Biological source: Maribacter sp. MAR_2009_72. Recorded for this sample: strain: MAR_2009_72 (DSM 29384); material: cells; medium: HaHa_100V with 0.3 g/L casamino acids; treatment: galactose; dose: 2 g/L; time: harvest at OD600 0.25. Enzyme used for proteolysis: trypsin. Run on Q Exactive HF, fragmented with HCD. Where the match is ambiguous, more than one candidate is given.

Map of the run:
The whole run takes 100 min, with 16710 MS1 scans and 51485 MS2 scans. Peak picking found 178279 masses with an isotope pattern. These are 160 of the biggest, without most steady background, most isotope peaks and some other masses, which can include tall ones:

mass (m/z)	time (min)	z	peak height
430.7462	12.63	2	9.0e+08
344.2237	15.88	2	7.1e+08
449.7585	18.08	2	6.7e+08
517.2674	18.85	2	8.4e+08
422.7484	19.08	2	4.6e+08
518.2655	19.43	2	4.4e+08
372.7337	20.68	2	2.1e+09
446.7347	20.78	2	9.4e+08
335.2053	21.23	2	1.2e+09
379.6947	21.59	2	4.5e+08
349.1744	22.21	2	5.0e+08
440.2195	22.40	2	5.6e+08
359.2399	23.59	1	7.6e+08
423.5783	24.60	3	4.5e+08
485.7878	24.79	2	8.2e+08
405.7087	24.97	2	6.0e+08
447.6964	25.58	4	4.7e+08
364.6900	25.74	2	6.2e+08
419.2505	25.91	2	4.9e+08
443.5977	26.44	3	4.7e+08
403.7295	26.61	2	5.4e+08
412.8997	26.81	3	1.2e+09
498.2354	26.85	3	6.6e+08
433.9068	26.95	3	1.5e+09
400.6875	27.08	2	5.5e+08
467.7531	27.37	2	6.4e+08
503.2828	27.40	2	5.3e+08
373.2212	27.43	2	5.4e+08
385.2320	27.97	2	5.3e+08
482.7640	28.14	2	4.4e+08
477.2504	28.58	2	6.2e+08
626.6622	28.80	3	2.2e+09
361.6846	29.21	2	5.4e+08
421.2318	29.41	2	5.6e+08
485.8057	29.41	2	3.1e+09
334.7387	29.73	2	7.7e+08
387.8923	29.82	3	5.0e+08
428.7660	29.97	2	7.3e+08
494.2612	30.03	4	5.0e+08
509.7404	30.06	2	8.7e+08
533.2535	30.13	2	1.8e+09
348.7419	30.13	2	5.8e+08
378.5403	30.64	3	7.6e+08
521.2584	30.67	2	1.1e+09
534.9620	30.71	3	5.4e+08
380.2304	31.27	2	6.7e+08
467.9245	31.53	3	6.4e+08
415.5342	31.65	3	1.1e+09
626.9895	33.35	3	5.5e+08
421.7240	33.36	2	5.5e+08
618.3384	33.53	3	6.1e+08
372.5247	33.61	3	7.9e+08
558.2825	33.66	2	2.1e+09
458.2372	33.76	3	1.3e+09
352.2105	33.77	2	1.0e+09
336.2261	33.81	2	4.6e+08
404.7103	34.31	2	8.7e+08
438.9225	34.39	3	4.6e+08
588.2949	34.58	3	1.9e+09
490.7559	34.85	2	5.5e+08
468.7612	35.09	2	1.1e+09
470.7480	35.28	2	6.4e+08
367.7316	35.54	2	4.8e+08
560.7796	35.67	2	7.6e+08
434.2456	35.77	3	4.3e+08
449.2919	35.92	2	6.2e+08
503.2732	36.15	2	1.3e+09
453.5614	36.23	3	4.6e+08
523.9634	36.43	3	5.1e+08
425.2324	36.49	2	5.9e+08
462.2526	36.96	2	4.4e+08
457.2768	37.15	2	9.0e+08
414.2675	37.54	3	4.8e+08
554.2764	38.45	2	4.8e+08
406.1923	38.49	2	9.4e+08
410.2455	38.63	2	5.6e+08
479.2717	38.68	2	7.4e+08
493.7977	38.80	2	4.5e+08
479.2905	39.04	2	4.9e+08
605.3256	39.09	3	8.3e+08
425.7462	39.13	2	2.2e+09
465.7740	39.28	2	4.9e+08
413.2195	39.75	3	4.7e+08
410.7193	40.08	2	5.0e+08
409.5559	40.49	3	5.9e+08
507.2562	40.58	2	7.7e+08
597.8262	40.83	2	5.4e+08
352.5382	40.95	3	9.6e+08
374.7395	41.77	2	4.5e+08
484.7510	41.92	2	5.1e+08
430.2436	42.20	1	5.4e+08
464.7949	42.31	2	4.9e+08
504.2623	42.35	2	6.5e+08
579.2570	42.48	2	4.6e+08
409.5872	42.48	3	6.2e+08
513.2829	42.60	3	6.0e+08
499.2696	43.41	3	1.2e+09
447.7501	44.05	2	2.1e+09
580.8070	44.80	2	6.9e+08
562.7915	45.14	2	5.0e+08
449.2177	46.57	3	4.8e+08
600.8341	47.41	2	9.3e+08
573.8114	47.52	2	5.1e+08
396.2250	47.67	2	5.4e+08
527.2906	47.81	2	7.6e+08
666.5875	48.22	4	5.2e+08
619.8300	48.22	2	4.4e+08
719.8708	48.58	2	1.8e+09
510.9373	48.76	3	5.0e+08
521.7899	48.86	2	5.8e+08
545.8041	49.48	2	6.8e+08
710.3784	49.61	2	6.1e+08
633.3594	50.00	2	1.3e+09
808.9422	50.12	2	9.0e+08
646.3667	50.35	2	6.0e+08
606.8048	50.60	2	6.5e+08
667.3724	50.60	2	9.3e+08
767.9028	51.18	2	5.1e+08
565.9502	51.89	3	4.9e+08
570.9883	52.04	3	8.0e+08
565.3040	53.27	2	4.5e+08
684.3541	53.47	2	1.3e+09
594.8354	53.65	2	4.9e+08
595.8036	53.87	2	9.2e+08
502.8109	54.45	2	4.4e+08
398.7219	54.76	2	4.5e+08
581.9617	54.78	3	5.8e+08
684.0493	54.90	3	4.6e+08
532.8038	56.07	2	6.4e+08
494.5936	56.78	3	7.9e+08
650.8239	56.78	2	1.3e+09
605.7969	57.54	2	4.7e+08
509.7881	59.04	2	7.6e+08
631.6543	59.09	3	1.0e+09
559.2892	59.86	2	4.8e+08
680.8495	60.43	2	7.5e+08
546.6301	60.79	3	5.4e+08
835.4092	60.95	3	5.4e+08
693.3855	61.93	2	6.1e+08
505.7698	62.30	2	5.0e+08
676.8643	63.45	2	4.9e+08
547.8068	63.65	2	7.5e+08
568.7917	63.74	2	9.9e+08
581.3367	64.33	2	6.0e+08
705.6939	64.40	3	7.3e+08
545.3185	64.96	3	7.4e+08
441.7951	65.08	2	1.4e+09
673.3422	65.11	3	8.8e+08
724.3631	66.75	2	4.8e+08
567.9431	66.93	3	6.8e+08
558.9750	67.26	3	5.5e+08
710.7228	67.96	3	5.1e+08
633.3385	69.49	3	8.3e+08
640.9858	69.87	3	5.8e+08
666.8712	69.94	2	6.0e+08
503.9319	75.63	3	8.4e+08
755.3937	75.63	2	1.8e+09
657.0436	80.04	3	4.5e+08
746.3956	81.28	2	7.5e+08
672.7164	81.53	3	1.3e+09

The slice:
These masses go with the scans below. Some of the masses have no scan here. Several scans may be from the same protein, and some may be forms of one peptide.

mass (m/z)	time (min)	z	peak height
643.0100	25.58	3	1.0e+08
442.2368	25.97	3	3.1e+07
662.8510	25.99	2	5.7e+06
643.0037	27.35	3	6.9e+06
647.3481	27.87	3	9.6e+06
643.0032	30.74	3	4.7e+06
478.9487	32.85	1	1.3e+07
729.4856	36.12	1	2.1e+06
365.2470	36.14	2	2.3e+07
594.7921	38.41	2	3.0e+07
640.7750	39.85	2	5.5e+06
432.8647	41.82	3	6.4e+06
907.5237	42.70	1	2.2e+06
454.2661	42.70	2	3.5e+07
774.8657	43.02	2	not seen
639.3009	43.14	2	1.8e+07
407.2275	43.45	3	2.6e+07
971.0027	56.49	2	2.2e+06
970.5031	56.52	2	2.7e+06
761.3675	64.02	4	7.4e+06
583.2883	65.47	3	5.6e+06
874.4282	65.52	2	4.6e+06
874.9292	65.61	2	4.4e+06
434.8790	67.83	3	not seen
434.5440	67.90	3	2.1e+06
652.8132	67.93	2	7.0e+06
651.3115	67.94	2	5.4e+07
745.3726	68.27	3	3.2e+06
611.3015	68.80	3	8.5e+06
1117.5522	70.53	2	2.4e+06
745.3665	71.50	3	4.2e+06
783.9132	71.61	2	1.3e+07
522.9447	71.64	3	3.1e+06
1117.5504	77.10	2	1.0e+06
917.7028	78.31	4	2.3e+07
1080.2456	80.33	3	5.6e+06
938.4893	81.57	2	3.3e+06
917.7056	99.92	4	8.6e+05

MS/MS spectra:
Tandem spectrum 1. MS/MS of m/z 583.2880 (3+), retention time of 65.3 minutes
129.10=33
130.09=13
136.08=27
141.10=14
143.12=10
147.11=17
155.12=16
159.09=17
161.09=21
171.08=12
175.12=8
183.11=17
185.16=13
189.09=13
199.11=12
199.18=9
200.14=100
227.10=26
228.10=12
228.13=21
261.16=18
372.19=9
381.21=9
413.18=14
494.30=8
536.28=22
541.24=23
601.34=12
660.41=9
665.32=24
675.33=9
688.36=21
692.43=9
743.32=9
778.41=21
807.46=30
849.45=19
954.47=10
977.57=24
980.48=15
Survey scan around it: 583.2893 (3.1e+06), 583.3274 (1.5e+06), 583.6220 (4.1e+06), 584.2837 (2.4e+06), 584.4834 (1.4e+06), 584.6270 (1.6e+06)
Marked peaks: y1 = 147.11; y2 = 261.16; y4 = 536.28; y5 = 665.32; y6 = 778.41; y7 = 849.45; y8 = 980.48; b2 = 228.13; y1-H2O = 129.10; y1-NH3 = 130.09; y3-NH3 = 372.19; a2 = 200.14; int(PE-CO) = 199.11; int(PE) = 227.10; int(PEW) = 413.18; int(PEWQ) = 541.24; int(PEWQMA) = 743.32; imm W = 159.09
Sequence: NIPEWQMAIEFQNK
Confidence: high, 99%

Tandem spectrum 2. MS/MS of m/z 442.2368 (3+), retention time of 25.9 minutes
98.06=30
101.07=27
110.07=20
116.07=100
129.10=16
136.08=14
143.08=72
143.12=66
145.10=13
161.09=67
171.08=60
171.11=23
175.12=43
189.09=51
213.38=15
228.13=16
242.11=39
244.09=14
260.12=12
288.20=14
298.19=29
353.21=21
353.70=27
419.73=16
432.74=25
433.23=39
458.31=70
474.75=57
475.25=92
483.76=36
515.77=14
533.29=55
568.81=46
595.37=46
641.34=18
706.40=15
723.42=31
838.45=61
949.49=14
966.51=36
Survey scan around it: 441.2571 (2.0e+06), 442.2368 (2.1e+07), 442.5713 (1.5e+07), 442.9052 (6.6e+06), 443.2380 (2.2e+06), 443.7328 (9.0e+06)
Marked peaks: y1 = 175.12; y2 = 288.20; y4 = 458.31; y5 = 595.37; y5²⁺ = 298.19; y6 = 723.42; y7 = 838.45; y7²⁺ = 419.73; y8 = 966.51; y8²⁺ = 483.76; y9²⁺ = 533.29; y10²⁺ = 568.81; b2 = 189.09; b3 = 260.12; y6-NH3 = 706.40; y6-NH3²⁺ = 353.70; y8-NH3 = 949.49; y8-H2O²⁺ = 474.75; y8-NH3²⁺ = 475.25; b2-H2O = 171.08; b3-H2O = 242.11; a2 = 161.09; int(AV-CO) = 143.12; int(AV) = 171.11; int(VQ) = 228.13; int(QD) = 244.09; imm Q = 101.07; imm H = 110.07
Sequence: STAVQDQHGLLR
Confidence: high, 99%

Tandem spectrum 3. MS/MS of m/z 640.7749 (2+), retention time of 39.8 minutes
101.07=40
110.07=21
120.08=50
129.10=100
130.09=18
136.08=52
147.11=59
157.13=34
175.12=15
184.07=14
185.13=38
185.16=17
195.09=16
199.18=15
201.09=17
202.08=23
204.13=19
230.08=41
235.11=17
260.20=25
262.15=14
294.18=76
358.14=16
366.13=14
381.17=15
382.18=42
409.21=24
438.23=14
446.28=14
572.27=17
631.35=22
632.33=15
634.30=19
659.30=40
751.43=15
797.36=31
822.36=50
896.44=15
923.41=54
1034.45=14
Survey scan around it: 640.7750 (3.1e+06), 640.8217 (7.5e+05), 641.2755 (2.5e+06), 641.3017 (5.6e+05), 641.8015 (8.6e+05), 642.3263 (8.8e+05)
Marked peaks: y1 = 147.11; y2 = 294.18; y3 = 409.21; y4 = 572.27; y5 = 659.30; y6 = 822.36; y7 = 923.41; b2 = 230.08; b3 = 358.14; y1-H2O = 129.10; y1-NH3 = 130.09; y8-NH3 = 1034.45; a2 = 202.08; int(SYD) = 366.13; imm Q = 101.07; imm F = 120.08; imm Y = 136.08
Sequence: NDQTYSYDFK
Confidence: high, 99%

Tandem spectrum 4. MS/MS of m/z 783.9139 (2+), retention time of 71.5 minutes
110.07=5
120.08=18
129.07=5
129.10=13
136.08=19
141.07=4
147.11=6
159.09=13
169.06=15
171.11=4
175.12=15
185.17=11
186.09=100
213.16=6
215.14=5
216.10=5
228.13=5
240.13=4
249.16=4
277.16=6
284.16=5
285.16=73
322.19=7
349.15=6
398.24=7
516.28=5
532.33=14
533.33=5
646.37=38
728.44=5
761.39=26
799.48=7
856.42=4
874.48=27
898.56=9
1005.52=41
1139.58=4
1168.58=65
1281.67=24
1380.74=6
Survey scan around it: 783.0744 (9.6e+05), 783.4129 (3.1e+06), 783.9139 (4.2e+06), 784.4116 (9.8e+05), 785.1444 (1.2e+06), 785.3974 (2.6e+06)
Marked peaks: y1 = 175.12; y2 = 322.19; y4 = 532.33; y5 = 646.37; y6 = 761.39; y7 = 874.48; y8 = 1005.52; y9 = 1168.58; y10 = 1281.67; y11 = 1380.74; b2 = 186.09; b3 = 285.16; b4 = 398.24; b2-NH3 = 169.06; int(VI-CO) = 185.17; int(VI) = 213.16; int(QV) = 228.13; int(IY-CO) = 249.16; int(IY) = 277.16; imm F = 120.08; imm Y = 136.08
Sequence: GQVIYMIDNPLFR at M+1
Confidence: high, 99%
Source protein: Zinc carboxypeptidase (CJ263_14685, A0A223VBR4, Maribacter cobaltidurans)

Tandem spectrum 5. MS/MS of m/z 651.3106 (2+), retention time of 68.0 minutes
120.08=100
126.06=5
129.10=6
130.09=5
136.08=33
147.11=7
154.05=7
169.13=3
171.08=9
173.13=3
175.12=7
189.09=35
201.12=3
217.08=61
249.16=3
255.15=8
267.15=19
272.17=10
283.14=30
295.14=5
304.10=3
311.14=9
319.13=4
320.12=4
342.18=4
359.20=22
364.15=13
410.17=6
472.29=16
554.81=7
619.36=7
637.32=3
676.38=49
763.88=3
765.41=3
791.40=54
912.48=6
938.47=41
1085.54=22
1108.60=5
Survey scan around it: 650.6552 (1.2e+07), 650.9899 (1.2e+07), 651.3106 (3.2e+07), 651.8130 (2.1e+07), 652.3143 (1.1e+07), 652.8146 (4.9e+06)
Marked peaks: y1 = 175.12; y2 = 272.17; y3 = 359.20; y4 = 472.29; y5 = 619.36; y6 = 676.38; y7 = 791.40; y8 = 938.47; y9 = 1085.54; b2 = 217.08; b3 = 364.15; y2-NH3 = 255.15; y3-NH3 = 342.18; a2 = 189.09; int(IS-CO) = 173.13; int(IS) = 201.12; int(FF-CO) = 267.15; int(FF) = 295.14; int(FDG) = 320.12; int(FFD) = 410.17; imm F = 120.08
Sequence: SEFFDGFISPR
Confidence: high, 99%

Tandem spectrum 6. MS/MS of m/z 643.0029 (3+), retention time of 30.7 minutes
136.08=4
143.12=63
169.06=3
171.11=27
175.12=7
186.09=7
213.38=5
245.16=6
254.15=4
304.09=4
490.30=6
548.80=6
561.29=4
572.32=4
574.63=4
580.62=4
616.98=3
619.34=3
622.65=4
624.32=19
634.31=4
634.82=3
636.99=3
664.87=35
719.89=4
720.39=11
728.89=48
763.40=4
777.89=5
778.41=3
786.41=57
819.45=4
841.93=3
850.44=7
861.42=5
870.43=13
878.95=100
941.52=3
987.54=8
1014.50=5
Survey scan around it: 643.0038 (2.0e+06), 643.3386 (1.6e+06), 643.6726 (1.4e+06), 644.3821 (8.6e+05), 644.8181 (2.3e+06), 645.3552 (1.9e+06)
Marked peaks: y1 = 175.12; y4 = 490.30; y5 = 619.34; y6 = 720.39; y9 = 987.54; y10²⁺ = 572.32; y12²⁺ = 664.87; y13²⁺ = 728.89; y14²⁺ = 786.41; y15²⁺ = 850.44; y16²⁺ = 878.95; b2 = 171.11; y13-H2O²⁺ = 719.89; y14-NH3²⁺ = 777.89; y15-NH3²⁺ = 841.93; y16-NH3²⁺ = 870.43; a2 = 143.12; int(GQ) = 186.09
Sequence: AVGQN[+0.9840]QGQRPAVTETITR
Confidence: high, 98%

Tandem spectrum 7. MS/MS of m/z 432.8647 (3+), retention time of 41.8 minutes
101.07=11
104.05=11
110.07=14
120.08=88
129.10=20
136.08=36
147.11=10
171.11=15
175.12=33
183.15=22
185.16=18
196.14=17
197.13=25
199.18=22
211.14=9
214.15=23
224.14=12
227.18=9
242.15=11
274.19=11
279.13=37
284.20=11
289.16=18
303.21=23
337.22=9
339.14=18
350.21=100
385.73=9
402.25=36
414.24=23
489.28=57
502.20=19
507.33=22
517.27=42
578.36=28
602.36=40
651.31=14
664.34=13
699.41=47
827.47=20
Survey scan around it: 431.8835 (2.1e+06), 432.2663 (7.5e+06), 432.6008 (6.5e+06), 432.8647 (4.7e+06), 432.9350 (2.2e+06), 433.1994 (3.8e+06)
Marked peaks: y1 = 175.12; y2 = 289.16; y3 = 402.25; y4 = 517.27; y5 = 664.34; b3 = 339.14; b4 = 502.20; imm M = 104.05; imm H = 110.07; imm F = 120.08; imm Y = 136.08
Sequence: SNHYMFDLNR
Confidence: high, 99%
Source protein: Zinc carboxypeptidase (CJ263_14685, A0A223VBR4, Maribacter cobaltidurans)

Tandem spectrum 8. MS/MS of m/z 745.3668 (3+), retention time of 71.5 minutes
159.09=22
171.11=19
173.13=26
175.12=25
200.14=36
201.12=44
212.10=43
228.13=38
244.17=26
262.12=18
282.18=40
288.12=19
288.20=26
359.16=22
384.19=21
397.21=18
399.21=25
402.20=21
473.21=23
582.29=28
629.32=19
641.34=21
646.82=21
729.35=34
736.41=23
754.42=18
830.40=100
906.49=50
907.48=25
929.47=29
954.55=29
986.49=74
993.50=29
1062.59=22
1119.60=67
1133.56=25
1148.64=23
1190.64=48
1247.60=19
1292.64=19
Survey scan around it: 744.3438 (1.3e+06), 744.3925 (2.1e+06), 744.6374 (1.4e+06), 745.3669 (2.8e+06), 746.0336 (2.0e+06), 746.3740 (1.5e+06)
Marked peaks: y3 = 397.21; y5 = 582.29; y6 = 729.35; y7 = 830.40; y8 = 929.47; y9 = 986.49; y10 = 1133.56; y11 = 1247.60; b2 = 201.12; b4 = 402.20; b6 = 629.32; b4-H2O = 384.19; a2 = 173.13; int(NPNF) = 473.21
Sequence: LSNSINPNFNFGVTFNASYK
Confidence: high, 99%

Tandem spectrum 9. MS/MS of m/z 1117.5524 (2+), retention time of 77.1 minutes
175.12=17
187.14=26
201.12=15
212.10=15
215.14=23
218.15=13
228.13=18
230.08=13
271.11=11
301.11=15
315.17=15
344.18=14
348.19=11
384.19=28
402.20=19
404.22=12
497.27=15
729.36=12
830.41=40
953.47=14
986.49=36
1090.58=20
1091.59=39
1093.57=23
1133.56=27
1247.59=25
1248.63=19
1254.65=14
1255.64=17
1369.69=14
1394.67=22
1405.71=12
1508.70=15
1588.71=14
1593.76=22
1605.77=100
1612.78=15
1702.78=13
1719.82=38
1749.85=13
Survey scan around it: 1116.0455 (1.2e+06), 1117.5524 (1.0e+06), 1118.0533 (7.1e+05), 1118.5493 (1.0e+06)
Same neutral mass as scan 8, at another charge, but 6 min later. The peaks in common include scan 8's b2, b4, y6, y7, y9, y10 and y11.
Marked peaks: y6 = 729.36; y7 = 830.41; y9 = 986.49; y10 = 1133.56; y11 = 1247.59; y12 = 1394.67; y13 = 1508.70; y14 = 1605.77; y15 = 1719.82; b2 = 201.12; b3 = 315.17; b4 = 402.20; y15-NH3 = 1702.78; b4-H2O = 384.19; b5-H2O = 497.27; b16-NH3 = 1749.85; int(NP) = 212.10; int(IN) = 228.13; int(VTF) = 348.19
Sequence: LSNSINPNFNFGVTFNASYK
Confidence: high, 99%

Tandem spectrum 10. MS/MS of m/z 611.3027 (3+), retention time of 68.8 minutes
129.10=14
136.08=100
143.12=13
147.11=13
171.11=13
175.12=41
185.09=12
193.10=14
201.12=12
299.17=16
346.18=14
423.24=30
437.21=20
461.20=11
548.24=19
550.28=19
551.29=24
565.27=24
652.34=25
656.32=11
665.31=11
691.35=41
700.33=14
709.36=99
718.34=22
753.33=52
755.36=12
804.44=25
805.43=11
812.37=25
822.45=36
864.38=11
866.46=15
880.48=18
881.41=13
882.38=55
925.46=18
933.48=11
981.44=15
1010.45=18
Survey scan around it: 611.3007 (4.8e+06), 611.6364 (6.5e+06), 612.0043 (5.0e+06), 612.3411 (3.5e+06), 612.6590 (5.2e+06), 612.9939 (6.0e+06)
Marked peaks: y1 = 175.12; y3 = 423.24; y4 = 551.29; y5 = 652.34; y6 = 709.36; y7 = 822.45; b2 = 185.09; b5 = 548.24; b7 = 718.34; b8 = 881.41; b9 = 1010.45; y6-H2O = 691.35; y6-H2O²⁺ = 346.18; y7-H2O = 804.44; y7-NH3 = 805.43; y8-H2O = 933.48; b7-H2O = 700.33; int(LG-CO) = 143.12; int(LG) = 171.11; int(PSEF) = 461.20; imm Y = 136.08
Sequence: SPSEFLGYELGTQFTR
Confidence: high, 99%
Source protein: Zinc carboxypeptidase (CJ263_14685, A0A223VBR4, Maribacter cobaltidurans)
Likely interfering peptide: GTDTYVDVVEGMQFDR [z=3] - y3 = 437.21; y4 = 565.27; y6 = 753.33; y7 = 882.38

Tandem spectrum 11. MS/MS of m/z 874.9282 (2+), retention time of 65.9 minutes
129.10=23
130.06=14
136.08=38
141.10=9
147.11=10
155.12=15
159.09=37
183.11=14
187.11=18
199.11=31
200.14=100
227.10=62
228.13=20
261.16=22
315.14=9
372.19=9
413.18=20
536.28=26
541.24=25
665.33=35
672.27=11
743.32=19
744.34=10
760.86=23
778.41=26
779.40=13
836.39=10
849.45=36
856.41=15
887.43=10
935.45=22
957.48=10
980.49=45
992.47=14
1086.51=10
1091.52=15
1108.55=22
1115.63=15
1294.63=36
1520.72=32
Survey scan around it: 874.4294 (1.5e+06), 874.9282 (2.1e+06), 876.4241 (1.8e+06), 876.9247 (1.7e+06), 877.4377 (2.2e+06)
Marked peaks: y1 = 147.11; y2 = 261.16; y4 = 536.28; y5 = 665.33; y6 = 778.41; y7 = 849.45; y8 = 980.49; y9 = 1108.55; y10 = 1294.63; y12 = 1520.72; y12²⁺ = 760.86; b2 = 228.13; y1-H2O = 129.10; y3-NH3 = 372.19; y9-NH3 = 1091.52; a2 = 200.14; int(PE-CO) = 199.11; int(PE) = 227.10; int(WQ) = 315.14; int(PEW) = 413.18; int(PEWQ) = 541.24; int(PEWQMA) = 743.32; imm W = 159.09
Sequence: NIPEWQMAIEFQNK at M+1
Confidence: high, 99%

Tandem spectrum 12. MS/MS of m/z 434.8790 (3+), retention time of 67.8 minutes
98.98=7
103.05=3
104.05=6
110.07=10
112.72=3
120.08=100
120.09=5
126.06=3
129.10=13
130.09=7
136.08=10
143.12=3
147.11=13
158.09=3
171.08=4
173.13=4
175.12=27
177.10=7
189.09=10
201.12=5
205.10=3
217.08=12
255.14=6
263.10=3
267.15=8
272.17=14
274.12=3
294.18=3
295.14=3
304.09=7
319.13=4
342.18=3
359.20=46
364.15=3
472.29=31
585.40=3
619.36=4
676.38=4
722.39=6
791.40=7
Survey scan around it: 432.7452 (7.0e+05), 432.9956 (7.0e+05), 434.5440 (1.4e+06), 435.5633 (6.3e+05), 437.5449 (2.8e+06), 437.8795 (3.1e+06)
Marked peaks: y1 = 175.12; y2 = 272.17; y3 = 359.20; y4 = 472.29; y5 = 619.36; y6 = 676.38; y7 = 791.40; b2 = 217.08; b3 = 364.15; y1-NH3 = 158.09; y2-NH3 = 255.14; y3-NH3 = 342.18; a2 = 189.09; int(IS-CO) = 173.13; int(GF-CO) = 177.10; int(IS) = 201.12; int(GF) = 205.10; int(FD) = 263.10; imm F = 120.08
Sequence: SEFFDGFISPR at M+1
Confidence: high, 99%

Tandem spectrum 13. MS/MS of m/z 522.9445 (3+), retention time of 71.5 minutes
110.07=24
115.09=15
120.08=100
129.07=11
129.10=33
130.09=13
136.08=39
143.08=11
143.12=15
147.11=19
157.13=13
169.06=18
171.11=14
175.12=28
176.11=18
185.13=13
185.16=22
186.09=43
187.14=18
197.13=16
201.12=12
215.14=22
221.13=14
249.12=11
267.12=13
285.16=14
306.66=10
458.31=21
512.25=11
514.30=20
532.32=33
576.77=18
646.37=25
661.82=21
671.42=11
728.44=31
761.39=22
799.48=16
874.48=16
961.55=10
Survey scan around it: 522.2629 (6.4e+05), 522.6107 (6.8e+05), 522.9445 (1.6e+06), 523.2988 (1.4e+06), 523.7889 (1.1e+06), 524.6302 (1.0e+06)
Marked peaks: y1 = 175.12; y4 = 532.32; y5 = 646.37; y6 = 761.39; y7 = 874.48; b2 = 186.09; b3 = 285.16; b2-NH3 = 169.06; imm F = 120.08; imm Y = 136.08
Sequence: GQVIYMIDNPLFR at M+1
Confidence: high, 99%
Source protein: Zinc carboxypeptidase (CJ263_14685, A0A223VBR4, Maribacter cobaltidurans)

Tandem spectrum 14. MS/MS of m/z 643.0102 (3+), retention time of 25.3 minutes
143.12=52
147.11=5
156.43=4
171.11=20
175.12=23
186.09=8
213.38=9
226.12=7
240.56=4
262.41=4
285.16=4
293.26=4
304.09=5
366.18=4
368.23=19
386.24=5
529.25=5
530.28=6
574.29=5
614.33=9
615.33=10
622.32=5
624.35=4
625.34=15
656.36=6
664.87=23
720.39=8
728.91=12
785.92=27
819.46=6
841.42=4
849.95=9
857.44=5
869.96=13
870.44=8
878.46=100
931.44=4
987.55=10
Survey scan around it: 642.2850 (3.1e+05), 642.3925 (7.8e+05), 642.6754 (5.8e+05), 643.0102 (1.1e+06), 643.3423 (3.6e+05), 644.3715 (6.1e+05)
Marked peaks: y1 = 175.12; y6 = 720.39; y7 = 819.46; y9 = 987.55; y12²⁺ = 664.87; y13²⁺ = 728.91; y14²⁺ = 785.92; y15²⁺ = 849.95; y16²⁺ = 878.46; b2 = 171.11; y12-NH3²⁺ = 656.36; y15-NH3²⁺ = 841.42; y16-NH3²⁺ = 869.96; a2 = 143.12; int(GQ) = 186.09; int(VGQ) = 285.16
Sequence: AVGQNQGQRPAVTETITR at M+1
Confidence: high, 99%

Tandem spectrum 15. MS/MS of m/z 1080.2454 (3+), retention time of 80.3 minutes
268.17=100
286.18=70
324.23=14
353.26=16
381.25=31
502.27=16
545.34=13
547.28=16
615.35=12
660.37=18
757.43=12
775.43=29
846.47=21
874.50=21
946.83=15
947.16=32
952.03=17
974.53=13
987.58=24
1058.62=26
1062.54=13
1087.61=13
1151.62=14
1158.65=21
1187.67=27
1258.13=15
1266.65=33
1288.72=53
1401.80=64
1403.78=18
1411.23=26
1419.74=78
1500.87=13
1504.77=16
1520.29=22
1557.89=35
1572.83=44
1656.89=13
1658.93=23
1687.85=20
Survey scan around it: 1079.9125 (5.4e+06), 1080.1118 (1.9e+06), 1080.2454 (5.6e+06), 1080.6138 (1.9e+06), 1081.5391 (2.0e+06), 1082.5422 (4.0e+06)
Marked peaks: y5 = 547.28; y6 = 660.37; y8 = 846.47; y9 = 974.53; y10 = 1087.61; y11 = 1158.65; y15 = 1572.83; y16 = 1687.85; y20²⁺ = 1062.54; y23²⁺ = 1258.13; y26²⁺ = 1419.74; b3 = 286.18; y26-NH3²⁺ = 1411.23; b3-H2O = 268.17; b4-H2O = 381.25; int(IPI) = 324.23
Sequence: VVSIPILYDINKGHN[+0.9840]GLEDALQSVLNQASK at M+2
Confidence: fairly high, 90%

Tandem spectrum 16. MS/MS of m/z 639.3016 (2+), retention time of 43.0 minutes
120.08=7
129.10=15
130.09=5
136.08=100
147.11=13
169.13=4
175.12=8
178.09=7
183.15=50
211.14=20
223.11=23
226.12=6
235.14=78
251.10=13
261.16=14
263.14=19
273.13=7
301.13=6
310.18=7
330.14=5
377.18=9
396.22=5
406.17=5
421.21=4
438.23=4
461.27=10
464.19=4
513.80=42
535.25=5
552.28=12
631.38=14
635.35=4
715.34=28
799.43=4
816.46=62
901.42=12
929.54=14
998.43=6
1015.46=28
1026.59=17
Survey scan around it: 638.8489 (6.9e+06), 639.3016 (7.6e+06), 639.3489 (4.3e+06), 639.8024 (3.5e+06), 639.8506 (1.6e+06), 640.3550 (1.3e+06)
Marked peaks: y1 = 147.11; y2 = 310.18; y3 = 438.23; y4 = 552.28; y5 = 715.34; y6 = 901.42; y7 = 1015.46; b2 = 263.14; b3 = 377.18; y1-H2O = 129.10; y1-NH3 = 130.09; y3-NH3 = 421.21; y4-NH3 = 535.25; y7-NH3 = 998.43; a2 = 235.14; int(NW-CO) = 273.13; int(NW) = 301.13; int(YNQ) = 406.17; int(NWY) = 464.19; imm Y = 136.08
Sequence: YVNWYNQYK
Confidence: high, 99%
Source protein: Zinc carboxypeptidase (CJ263_14685, A0A223VBR4, Maribacter cobaltidurans)
Likely interfering peptide: YSPIGQGLSINK [z=2] - b2 = 251.10; y2 = 261.16; y4 = 461.27; y6 = 631.38; y8 = 816.46; y9 = 929.54; y10 = 1026.59

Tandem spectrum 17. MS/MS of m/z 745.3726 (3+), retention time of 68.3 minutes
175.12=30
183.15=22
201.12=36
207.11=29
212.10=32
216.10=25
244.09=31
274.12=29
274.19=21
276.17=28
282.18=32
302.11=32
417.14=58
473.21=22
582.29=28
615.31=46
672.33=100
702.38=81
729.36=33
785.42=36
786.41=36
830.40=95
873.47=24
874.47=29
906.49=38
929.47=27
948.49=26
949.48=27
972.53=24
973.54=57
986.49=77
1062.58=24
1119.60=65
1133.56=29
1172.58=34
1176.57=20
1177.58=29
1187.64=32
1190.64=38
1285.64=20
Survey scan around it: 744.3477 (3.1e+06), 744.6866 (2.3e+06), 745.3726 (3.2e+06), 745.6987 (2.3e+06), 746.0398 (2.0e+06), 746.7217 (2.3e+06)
The same neutral mass as scan 9, at another charge, but 9 min earlier. The peaks in common include that scan's b2, y6, y7, y9 and y10.
Marked peaks: y5 = 582.29; y6 = 729.36; y7 = 830.40; y8 = 929.47; y9 = 986.49; y10 = 1133.56; b2 = 201.12; int(NPNF) = 473.21
Sequence: LSNSINPNFNFGVTFNASYK
Confidence: fairly high, 90%

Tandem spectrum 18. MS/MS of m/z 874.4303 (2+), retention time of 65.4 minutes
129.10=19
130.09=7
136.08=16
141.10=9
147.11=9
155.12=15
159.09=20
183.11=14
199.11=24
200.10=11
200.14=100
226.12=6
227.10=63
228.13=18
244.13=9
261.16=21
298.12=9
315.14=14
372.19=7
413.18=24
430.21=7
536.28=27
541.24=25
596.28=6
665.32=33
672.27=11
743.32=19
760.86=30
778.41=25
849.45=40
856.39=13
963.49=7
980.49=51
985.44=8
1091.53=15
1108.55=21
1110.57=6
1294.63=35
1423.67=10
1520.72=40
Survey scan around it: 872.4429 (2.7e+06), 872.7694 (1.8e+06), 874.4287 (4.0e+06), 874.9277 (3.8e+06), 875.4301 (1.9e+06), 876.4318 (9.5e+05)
Same neutral mass as scan 1, at another charge and at about the same time. The peaks in common include scan 1's b2, y1, y2, y4, y5, y6, y7 and y8.
Marked peaks: y1 = 147.11; y2 = 261.16; y4 = 536.28; y5 = 665.32; y6 = 778.41; y7 = 849.45; y8 = 980.49; y9 = 1108.55; y10 = 1294.63; y11 = 1423.67; y12 = 1520.72; y12²⁺ = 760.86; b2 = 228.13; y1-H2O = 129.10; y1-NH3 = 130.09; y2-NH3 = 244.13; y3-NH3 = 372.19; y9-NH3 = 1091.53; a2 = 200.14; int(PE-CO) = 199.11; int(PE) = 227.10; int(WQ) = 315.14; int(PEW) = 413.18; int(PEWQ) = 541.24; int(PEWQMA) = 743.32; imm W = 159.09
Sequence: NIPEWQMAIEFQNK
Confidence: high, 99%

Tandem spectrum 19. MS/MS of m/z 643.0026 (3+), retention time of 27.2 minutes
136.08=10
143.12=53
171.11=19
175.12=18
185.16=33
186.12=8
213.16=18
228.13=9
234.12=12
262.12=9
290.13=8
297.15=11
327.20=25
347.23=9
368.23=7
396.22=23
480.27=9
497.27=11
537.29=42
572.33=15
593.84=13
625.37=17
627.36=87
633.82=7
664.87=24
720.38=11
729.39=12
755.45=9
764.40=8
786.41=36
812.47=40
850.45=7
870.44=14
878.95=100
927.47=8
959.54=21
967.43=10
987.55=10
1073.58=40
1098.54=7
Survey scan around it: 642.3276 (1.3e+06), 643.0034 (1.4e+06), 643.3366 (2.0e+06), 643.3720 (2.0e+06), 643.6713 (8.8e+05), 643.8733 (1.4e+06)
Same precursor as scan 6, but 3 min earlier. A modification may sit on another residue here, which would move the fragments between the two sites. The peaks in common include scan 6's b2, y1, y6, y9, y12²⁺, y14²⁺ and y16²⁺.
Marked peaks: y1 = 175.12; y6 = 720.38; y9 = 987.55; y12²⁺ = 664.87; y13²⁺ = 729.39; y14²⁺ = 786.41; y16²⁺ = 878.95; b2 = 171.11; b3 = 228.13; y3-H2O²⁺ = 186.12; y11-H2O²⁺ = 627.36; y16-NH3²⁺ = 870.44; a2 = 143.12
Sequence: AVGQNQ[+0.9840]GQRPAVTETITR
Confidence: fairly high, 85%
Could also be: AVGQN[+0.9840]QGQRPAVTETITR (very low, 15%)

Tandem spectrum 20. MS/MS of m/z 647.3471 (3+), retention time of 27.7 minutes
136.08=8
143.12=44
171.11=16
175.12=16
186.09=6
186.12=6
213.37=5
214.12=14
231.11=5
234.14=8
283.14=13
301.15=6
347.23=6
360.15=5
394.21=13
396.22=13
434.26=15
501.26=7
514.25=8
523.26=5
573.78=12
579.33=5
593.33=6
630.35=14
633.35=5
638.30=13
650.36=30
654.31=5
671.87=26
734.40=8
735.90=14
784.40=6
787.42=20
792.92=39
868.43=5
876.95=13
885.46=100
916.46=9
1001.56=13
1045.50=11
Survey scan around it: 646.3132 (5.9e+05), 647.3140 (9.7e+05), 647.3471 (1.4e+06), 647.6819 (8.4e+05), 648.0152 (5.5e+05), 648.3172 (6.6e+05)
Against scan 6, the neutral mass is about 13.03 Da heavier. Recurring here: that scan's b2 and y1. Moved by the same mass, divided by the ion's charge: that scan's y14²⁺ to 792.92, y16²⁺ to 885.46.
Marked peaks: y1 = 175.12; y5 = 633.35; y6 = 734.40; y9 = 1001.56; y10²⁺ = 579.33; y12²⁺ = 671.87; y13²⁺ = 735.90; y14²⁺ = 792.92; y16²⁺ = 885.46; b2 = 171.11; y3-H2O²⁺ = 186.12; y14-NH3²⁺ = 784.40; y16-NH3²⁺ = 876.95; a2 = 143.12; int(GQ) = 186.09
Sequence: AVGQNQGQRPAVTE[+14.0157]TITR
Confidence: fairly high, 85%

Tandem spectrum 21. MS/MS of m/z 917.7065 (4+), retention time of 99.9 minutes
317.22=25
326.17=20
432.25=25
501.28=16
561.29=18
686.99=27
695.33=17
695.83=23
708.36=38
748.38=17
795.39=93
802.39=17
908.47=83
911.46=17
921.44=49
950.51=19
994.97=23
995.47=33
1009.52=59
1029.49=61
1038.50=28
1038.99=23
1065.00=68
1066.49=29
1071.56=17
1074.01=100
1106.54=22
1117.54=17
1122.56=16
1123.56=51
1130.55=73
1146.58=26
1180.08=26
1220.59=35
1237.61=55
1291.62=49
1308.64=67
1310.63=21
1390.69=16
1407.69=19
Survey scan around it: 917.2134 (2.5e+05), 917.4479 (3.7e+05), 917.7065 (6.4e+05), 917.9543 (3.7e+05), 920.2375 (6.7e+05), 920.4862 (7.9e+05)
Marked peaks: y3 = 317.22; y4 = 432.25; y5 = 561.29; y6 = 708.36; y7 = 795.39; y8 = 908.47; y9 = 1009.52; y10 = 1123.56; y11 = 1237.61; y12 = 1308.64; b7 = 748.38; b18²⁺ = 921.44; b19²⁺ = 994.97; b21²⁺ = 1074.01; b22²⁺ = 1130.55; b23²⁺ = 1180.08; b32³⁺ = 1117.54; y11-NH3 = 1220.59; y12-NH3 = 1291.62; y13-NH3 = 1390.69; b20-H2O²⁺ = 1029.49; b21-H2O²⁺ = 1065.00; b19²⁺ M+1 = 995.47
Sequence: VMGNAFKPDMVAGHSLGEFSALVANNTLSFEDGLK at M+1
Confidence: high, 99%

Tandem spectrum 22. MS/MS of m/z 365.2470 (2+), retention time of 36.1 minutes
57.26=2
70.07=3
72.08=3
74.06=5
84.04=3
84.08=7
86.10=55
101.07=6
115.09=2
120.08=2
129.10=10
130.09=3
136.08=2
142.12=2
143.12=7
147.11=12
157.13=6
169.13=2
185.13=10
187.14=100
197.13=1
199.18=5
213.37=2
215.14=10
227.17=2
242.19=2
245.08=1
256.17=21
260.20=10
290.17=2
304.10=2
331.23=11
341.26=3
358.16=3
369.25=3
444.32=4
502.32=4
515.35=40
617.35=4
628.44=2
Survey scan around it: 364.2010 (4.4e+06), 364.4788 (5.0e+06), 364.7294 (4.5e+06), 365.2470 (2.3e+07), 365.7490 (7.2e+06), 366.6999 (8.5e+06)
Marked peaks: y1 = 147.11; y2 = 260.20; y3 = 331.23; y4 = 444.32; y5 = 515.35; y6 = 628.44; b2 = 215.14; y1-H2O = 129.10; y1-NH3 = 130.09; y2-H2O = 242.19; b2-H2O = 197.13; a1 = 74.06; a2 = 187.14; int(IA-CO) = 157.13; int(IA) = 185.13; int(AIA) = 256.17; int(IAIA) = 369.25; imm K-NH3 = 84.08; imm L/I = 86.10
Sequence: TIAIALK
Confidence: high, 99%
Source protein: Alkaline phosphatase (CJ263_13010, A0A223V6Y5, Maribacter cobaltidurans)

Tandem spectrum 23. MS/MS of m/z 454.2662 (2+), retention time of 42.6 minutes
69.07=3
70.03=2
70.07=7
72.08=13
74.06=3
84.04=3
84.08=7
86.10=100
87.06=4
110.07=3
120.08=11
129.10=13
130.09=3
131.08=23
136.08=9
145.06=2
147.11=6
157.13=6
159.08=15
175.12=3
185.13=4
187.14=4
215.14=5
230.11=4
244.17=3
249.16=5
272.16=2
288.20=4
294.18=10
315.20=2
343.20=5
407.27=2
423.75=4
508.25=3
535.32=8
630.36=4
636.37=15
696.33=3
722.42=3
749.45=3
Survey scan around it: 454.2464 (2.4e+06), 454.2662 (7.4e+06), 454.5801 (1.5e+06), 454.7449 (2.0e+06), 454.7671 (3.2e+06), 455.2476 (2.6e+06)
Marked peaks: y1 = 147.11; y2 = 294.18; y3 = 407.27; y5 = 535.32; y6 = 636.37; y7 = 749.45; b2 = 159.08; b3 = 272.16; y1-H2O = 129.10; y1-NH3 = 130.09; a2 = 131.08; a3 = 244.17; int(AI-CO) = 157.13; int(AI) = 185.13; int(IT-CO) = 187.14; int(IT) = 215.14; int(TGA) = 230.11; int(AITG) = 343.20; imm T = 74.06; imm K-NH3 = 84.08; imm L/I = 86.10; imm F = 120.08
Sequence: SAITGAIFK
Confidence: high, 99%
Source protein: Zinc carboxypeptidase (CJ263_14685, A0A223VBR4, Maribacter cobaltidurans)

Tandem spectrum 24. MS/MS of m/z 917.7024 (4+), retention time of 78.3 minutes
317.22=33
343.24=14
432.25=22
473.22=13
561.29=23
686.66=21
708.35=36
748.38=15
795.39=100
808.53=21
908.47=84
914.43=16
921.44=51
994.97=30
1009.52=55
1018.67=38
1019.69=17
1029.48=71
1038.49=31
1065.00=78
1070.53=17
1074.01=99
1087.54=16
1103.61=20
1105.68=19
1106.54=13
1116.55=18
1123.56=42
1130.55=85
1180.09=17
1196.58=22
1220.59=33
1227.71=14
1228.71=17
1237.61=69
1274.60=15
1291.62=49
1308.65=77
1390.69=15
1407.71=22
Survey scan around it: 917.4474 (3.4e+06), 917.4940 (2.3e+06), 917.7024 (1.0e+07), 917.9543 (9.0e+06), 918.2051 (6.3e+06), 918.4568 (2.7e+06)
Marked peaks: y3 = 317.22; y4 = 432.25; y5 = 561.29; y6 = 708.35; y7 = 795.39; y8 = 908.47; y9 = 1009.52; y10 = 1123.56; y11 = 1237.61; y12 = 1308.65; y13 = 1407.71; b5 = 473.22; b7 = 748.38; b18²⁺ = 921.44; b19²⁺ = 994.97; b20²⁺ = 1038.49; b21²⁺ = 1074.01; b22²⁺ = 1130.55; b23²⁺ = 1180.09; y11-NH3 = 1220.59; y12-NH3 = 1291.62; y13-NH3 = 1390.69; b20-H2O²⁺ = 1029.48; b21-H2O²⁺ = 1065.00
Sequence: VMGNAFKPDMVAGHSLGEFSALVANNTLSFEDGLK at M+1
Confidence: high, 99%

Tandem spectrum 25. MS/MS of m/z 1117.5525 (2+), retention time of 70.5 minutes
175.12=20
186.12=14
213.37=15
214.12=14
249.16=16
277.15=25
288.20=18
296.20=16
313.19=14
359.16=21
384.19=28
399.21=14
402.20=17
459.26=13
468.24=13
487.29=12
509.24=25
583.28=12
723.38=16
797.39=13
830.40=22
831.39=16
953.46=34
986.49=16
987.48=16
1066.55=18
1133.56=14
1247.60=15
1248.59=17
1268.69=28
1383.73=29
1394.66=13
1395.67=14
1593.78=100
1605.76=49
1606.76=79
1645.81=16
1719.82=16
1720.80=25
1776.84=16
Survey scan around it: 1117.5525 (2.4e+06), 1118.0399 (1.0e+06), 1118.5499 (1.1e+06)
The same precursor as scan 9, but 7 min earlier. Recurring here: that scan's b4, y7, y9, y10, y11, y12, y14 and y15.
Marked peaks: y4 = 468.24; y7 = 830.40; y9 = 986.49; y10 = 1133.56; y11 = 1247.60; y12 = 1394.66; y14 = 1605.76; y15 = 1719.82; b4 = 402.20; b9 = 987.48; b11 = 1248.59; b4-H2O = 384.19; y12 M+1 = 1395.67; y14 M+1 = 1606.76
Sequence: LSNSINPNFNFGVTFNASYK
Confidence: fairly high, 90%

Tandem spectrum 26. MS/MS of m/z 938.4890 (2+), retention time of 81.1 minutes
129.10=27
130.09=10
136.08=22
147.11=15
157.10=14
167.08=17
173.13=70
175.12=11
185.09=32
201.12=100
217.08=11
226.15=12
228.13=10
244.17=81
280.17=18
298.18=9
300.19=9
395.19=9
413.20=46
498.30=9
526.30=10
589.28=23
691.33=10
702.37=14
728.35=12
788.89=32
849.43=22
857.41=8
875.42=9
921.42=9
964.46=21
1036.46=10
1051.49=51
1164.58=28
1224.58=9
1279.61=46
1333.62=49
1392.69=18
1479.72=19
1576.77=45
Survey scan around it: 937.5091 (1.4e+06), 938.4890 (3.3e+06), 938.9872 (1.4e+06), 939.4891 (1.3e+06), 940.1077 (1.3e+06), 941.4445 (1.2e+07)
Marked peaks: none made
Sequence: none found

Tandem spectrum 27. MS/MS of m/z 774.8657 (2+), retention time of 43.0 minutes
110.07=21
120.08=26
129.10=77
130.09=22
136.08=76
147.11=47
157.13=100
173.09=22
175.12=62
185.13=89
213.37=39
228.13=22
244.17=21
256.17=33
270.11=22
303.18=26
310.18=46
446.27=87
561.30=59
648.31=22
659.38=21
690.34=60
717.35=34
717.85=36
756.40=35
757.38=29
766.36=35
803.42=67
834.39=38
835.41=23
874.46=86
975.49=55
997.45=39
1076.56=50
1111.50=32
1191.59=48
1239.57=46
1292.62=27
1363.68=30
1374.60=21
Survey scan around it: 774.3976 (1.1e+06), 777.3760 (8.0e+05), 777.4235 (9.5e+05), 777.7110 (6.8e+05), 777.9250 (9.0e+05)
Relative to scan 16, this peptide measures about 271.13 Da heavier. Recurring here: that scan's y1 and y2. Moved by the same mass: scan 16's b3 to 648.31 (b5 here).
Marked peaks: y1 = 147.11; y2 = 310.18; y10²⁺ = 717.35; b5 = 648.31; b6 = 834.39; b7 = 997.45; b8 = 1111.50; b9 = 1239.57; y1-H2O = 129.10; y1-NH3 = 130.09; p-NH3²⁺ = 766.36; imm Y = 136.08; y10²⁺ M+1 = 717.85
Sequence: DRYVNWYNQYK
Confidence: high, 99%
Source protein: Zinc carboxypeptidase (CJ263_14685, A0A223VBR4, Maribacter cobaltidurans)

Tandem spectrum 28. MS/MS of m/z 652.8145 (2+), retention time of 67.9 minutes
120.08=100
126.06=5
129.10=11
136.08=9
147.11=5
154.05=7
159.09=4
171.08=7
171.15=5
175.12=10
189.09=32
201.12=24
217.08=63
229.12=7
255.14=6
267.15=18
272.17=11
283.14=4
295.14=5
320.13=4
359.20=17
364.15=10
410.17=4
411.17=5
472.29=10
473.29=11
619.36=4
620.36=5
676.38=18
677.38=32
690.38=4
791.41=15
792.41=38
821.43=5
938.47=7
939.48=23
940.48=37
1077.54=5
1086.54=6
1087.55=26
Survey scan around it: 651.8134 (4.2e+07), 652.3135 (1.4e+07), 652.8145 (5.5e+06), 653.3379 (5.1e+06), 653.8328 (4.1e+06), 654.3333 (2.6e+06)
Marked peaks: y1 = 175.12; y2 = 272.17; y3 = 359.20; y4 = 472.29; y5 = 619.36; y6 = 676.38; y7 = 791.41; y8 = 938.47; b2 = 217.08; b3 = 364.15; y2-NH3 = 255.14; a2 = 189.09; int(IS) = 201.12; int(FF-CO) = 267.15; int(FF) = 295.14; int(FDG) = 320.13; int(FFD) = 410.17; imm F = 120.08; y5 M+1 = 620.36; y6 M+1 = 677.38; y7 M+1 = 792.41; y8 M+1 = 939.48; y8 M+2 = 940.48
Sequence: SEFFDGFISPR at M+3
Confidence: high, 99%

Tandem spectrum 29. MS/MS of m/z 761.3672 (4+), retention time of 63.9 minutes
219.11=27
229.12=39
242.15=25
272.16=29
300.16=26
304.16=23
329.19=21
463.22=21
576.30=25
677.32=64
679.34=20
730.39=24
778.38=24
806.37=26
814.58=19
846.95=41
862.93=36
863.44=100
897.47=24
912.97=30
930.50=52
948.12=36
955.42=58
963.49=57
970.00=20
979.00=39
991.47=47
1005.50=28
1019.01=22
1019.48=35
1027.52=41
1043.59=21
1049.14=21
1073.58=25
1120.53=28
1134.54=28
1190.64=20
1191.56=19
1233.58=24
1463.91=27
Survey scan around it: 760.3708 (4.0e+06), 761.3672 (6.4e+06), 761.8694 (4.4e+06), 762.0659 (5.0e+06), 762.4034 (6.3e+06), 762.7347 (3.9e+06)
Marked peaks: y2 = 304.16; y5 = 677.32; y6 = 806.37; y8 = 991.47; y9 = 1120.53; y15²⁺ = 955.42; y16²⁺ = 1019.48; y18²⁺ = 1134.54; y19²⁺ = 1191.56; b3 = 272.16
Sequence: SIAFIQNMVKPDYNNWEGKEPFEER at M+1
Confidence: medium, 80%
Could also be: SIAFIQN[+0.9840]MVKPDYNNWEGKEPFEER (very low, 5%)

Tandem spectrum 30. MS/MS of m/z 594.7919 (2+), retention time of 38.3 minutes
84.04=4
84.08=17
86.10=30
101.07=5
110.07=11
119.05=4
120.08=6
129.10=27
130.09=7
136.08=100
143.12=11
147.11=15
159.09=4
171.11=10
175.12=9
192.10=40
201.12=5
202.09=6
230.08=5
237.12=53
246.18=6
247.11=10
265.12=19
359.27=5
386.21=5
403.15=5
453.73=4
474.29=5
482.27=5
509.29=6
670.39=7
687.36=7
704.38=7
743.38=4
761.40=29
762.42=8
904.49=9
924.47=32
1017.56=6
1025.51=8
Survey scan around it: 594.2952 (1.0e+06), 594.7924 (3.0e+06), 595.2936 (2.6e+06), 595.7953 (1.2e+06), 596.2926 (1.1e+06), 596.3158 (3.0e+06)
Marked peaks: y1 = 147.11; y2 = 246.18; y3 = 359.27; y4 = 474.29; y6 = 704.38; y7 = 761.40; y8 = 924.47; y9 = 1025.51; b2 = 265.12; y1-H2O = 129.10; y1-NH3 = 130.09; y8-H2O²⁺ = 453.73; b2-H2O = 247.11; a2 = 237.12; int(GTED) = 403.15; imm E-H2O = 84.04; imm K-NH3 = 84.08; imm L/I = 86.10; imm Y = 136.08
Sequence: YTYGTEDIVK
Confidence: high, 99%
Source protein: Alkaline phosphatase (CJ263_13010, A0A223V6Y5, Maribacter cobaltidurans)

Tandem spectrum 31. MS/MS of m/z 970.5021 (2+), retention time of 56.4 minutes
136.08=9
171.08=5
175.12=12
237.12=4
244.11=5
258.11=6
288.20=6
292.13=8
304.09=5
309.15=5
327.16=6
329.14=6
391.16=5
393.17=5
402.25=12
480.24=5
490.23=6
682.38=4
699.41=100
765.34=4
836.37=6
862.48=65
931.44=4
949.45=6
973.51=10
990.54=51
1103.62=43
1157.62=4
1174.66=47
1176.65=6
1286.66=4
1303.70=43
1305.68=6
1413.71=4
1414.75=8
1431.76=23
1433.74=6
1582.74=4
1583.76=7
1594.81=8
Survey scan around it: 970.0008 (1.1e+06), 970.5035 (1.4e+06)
Marked peaks: y1 = 175.12; y2 = 288.20; y3 = 402.25; y6 = 699.41; y7 = 862.48; y8 = 990.54; y9 = 1103.62; y10 = 1174.66; y11 = 1303.70; y12 = 1431.76; y13 = 1594.81; b7 = 765.34; b8 = 836.37; b9 = 949.45; y6-NH3 = 682.38; y8-NH3 = 973.51; y10-NH3 = 1157.62; y11-NH3 = 1286.66; y12-NH3 = 1414.75; b4-H2O = 327.16; b5-H2O = 490.23; b9-H2O = 931.44; int(QE) = 258.11; int(YQ) = 292.13; int(QEA) = 329.14; int(TYQ) = 393.17; imm Y = 136.08
Sequence: VGSTYQEALQYPSLNIR at M+1
Confidence: high, 99%

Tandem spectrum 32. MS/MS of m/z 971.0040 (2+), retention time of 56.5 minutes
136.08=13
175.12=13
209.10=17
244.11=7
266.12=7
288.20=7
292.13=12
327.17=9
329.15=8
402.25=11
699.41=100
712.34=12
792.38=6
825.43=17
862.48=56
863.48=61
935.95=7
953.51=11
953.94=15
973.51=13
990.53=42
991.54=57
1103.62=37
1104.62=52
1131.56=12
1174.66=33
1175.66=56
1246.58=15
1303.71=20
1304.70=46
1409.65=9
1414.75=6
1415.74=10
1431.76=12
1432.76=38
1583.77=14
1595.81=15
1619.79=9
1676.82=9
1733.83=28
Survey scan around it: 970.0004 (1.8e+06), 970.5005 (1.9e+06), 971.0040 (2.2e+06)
Marked peaks: y1 = 175.12; y2 = 288.20; y3 = 402.25; y6 = 699.41; y7 = 862.48; y8 = 990.53; y9 = 1103.62; y10 = 1174.66; y11 = 1303.71; y12 = 1431.76; y8-NH3 = 973.51; b4-H2O = 327.17; int(YQ) = 292.13; int(QEA) = 329.15; imm Y = 136.08; y7 M+1 = 863.48; y8 M+1 = 991.54; y9 M+1 = 1104.62; y10 M+1 = 1175.66; y11 M+1 = 1304.70; y12 M+1 = 1432.76
Sequence: VGSTYQEALQYPSLNIR at M+2
Confidence: medium, 80%
Could also be: VGSTYQ[+0.9840]EALQYPSLNIR at M+1 (very low, 20%)

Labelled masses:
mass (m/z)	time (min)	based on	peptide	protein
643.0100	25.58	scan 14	AVGQNQGQRPAVTETITR at M+1	-
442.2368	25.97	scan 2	STAVQDQHGLLR	-
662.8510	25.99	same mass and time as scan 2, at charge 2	STAVQDQHGLLR	-
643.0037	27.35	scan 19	AVGQNQ[+0.9840]GQRPAVTETITR (site uncertain)	-
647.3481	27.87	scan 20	AVGQNQGQRPAVTE[+14.0157]TITR	-
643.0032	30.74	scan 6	AVGQN[+0.9840]QGQRPAVTETITR	-
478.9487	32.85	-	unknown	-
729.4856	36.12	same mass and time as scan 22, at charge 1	TIAIALK	Alkaline phosphatase (A0A223V6Y5)
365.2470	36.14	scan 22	TIAIALK	Alkaline phosphatase (A0A223V6Y5)
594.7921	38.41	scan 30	YTYGTEDIVK	Alkaline phosphatase (A0A223V6Y5)
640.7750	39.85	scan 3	NDQTYSYDFK	-
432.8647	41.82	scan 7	SNHYMFDLNR	Zinc carboxypeptidase (A0A223VBR4)
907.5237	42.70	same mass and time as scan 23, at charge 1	SAITGAIFK	Zinc carboxypeptidase (A0A223VBR4)
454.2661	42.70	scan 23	SAITGAIFK	Zinc carboxypeptidase (A0A223VBR4)
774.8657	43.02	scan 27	DRYVNWYNQYK	Zinc carboxypeptidase (A0A223VBR4)
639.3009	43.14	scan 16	YVNWYNQYK	Zinc carboxypeptidase (A0A223VBR4)
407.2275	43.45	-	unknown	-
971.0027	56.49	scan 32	VGSTYQEALQYPSLNIR at M+2 (uncertain)	-
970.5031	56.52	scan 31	VGSTYQEALQYPSLNIR at M+1	-
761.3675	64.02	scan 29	SIAFIQNMVKPDYNNWEGKEPFEER at M+1 (uncertain)	-
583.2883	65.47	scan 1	NIPEWQMAIEFQNK	-
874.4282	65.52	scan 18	NIPEWQMAIEFQNK	-
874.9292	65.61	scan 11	NIPEWQMAIEFQNK at M+1	-
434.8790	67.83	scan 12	SEFFDGFISPR at M+1	-
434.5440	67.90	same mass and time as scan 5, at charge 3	SEFFDGFISPR	-
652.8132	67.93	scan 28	SEFFDGFISPR at M+3	-
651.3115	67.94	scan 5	SEFFDGFISPR	-
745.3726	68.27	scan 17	LSNSINPNFNFGVTFNASYK	-
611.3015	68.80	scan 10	SPSEFLGYELGTQFTR	Zinc carboxypeptidase (A0A223VBR4)
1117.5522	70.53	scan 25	LSNSINPNFNFGVTFNASYK	-
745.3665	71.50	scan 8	LSNSINPNFNFGVTFNASYK	-
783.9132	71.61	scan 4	GQVIYMIDNPLFR at M+1	Zinc carboxypeptidase (A0A223VBR4)
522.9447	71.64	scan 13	GQVIYMIDNPLFR at M+1	Zinc carboxypeptidase (A0A223VBR4)
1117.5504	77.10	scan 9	LSNSINPNFNFGVTFNASYK	-
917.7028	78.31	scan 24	VMGNAFKPDMVAGHSLGEFSALVANNTLSFEDGLK at M+1	-
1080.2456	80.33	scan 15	VVSIPILYDINKGHN[+0.9840]GLEDALQSVLNQASK at M+2	-
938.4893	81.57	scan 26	unknown	-
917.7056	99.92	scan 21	VMGNAFKPDMVAGHSLGEFSALVANNTLSFEDGLK at M+1	-

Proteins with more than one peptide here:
- Scans 4, 7, 10, 13, 16, 23 and 27: 6 peptides of Zinc carboxypeptidase (CJ263_14685, A0A223VBR4, Maribacter cobaltidurans). These scans cover residues 22-37, 155-165, 187-196, 706-714 and 786-798 of its 816 residues.
- Scans 22 and 30: 2 peptides of Alkaline phosphatase (CJ263_13010, A0A223V6Y5, Maribacter cobaltidurans). These scans cover residues 166-172 and 398-407 of its 556 residues.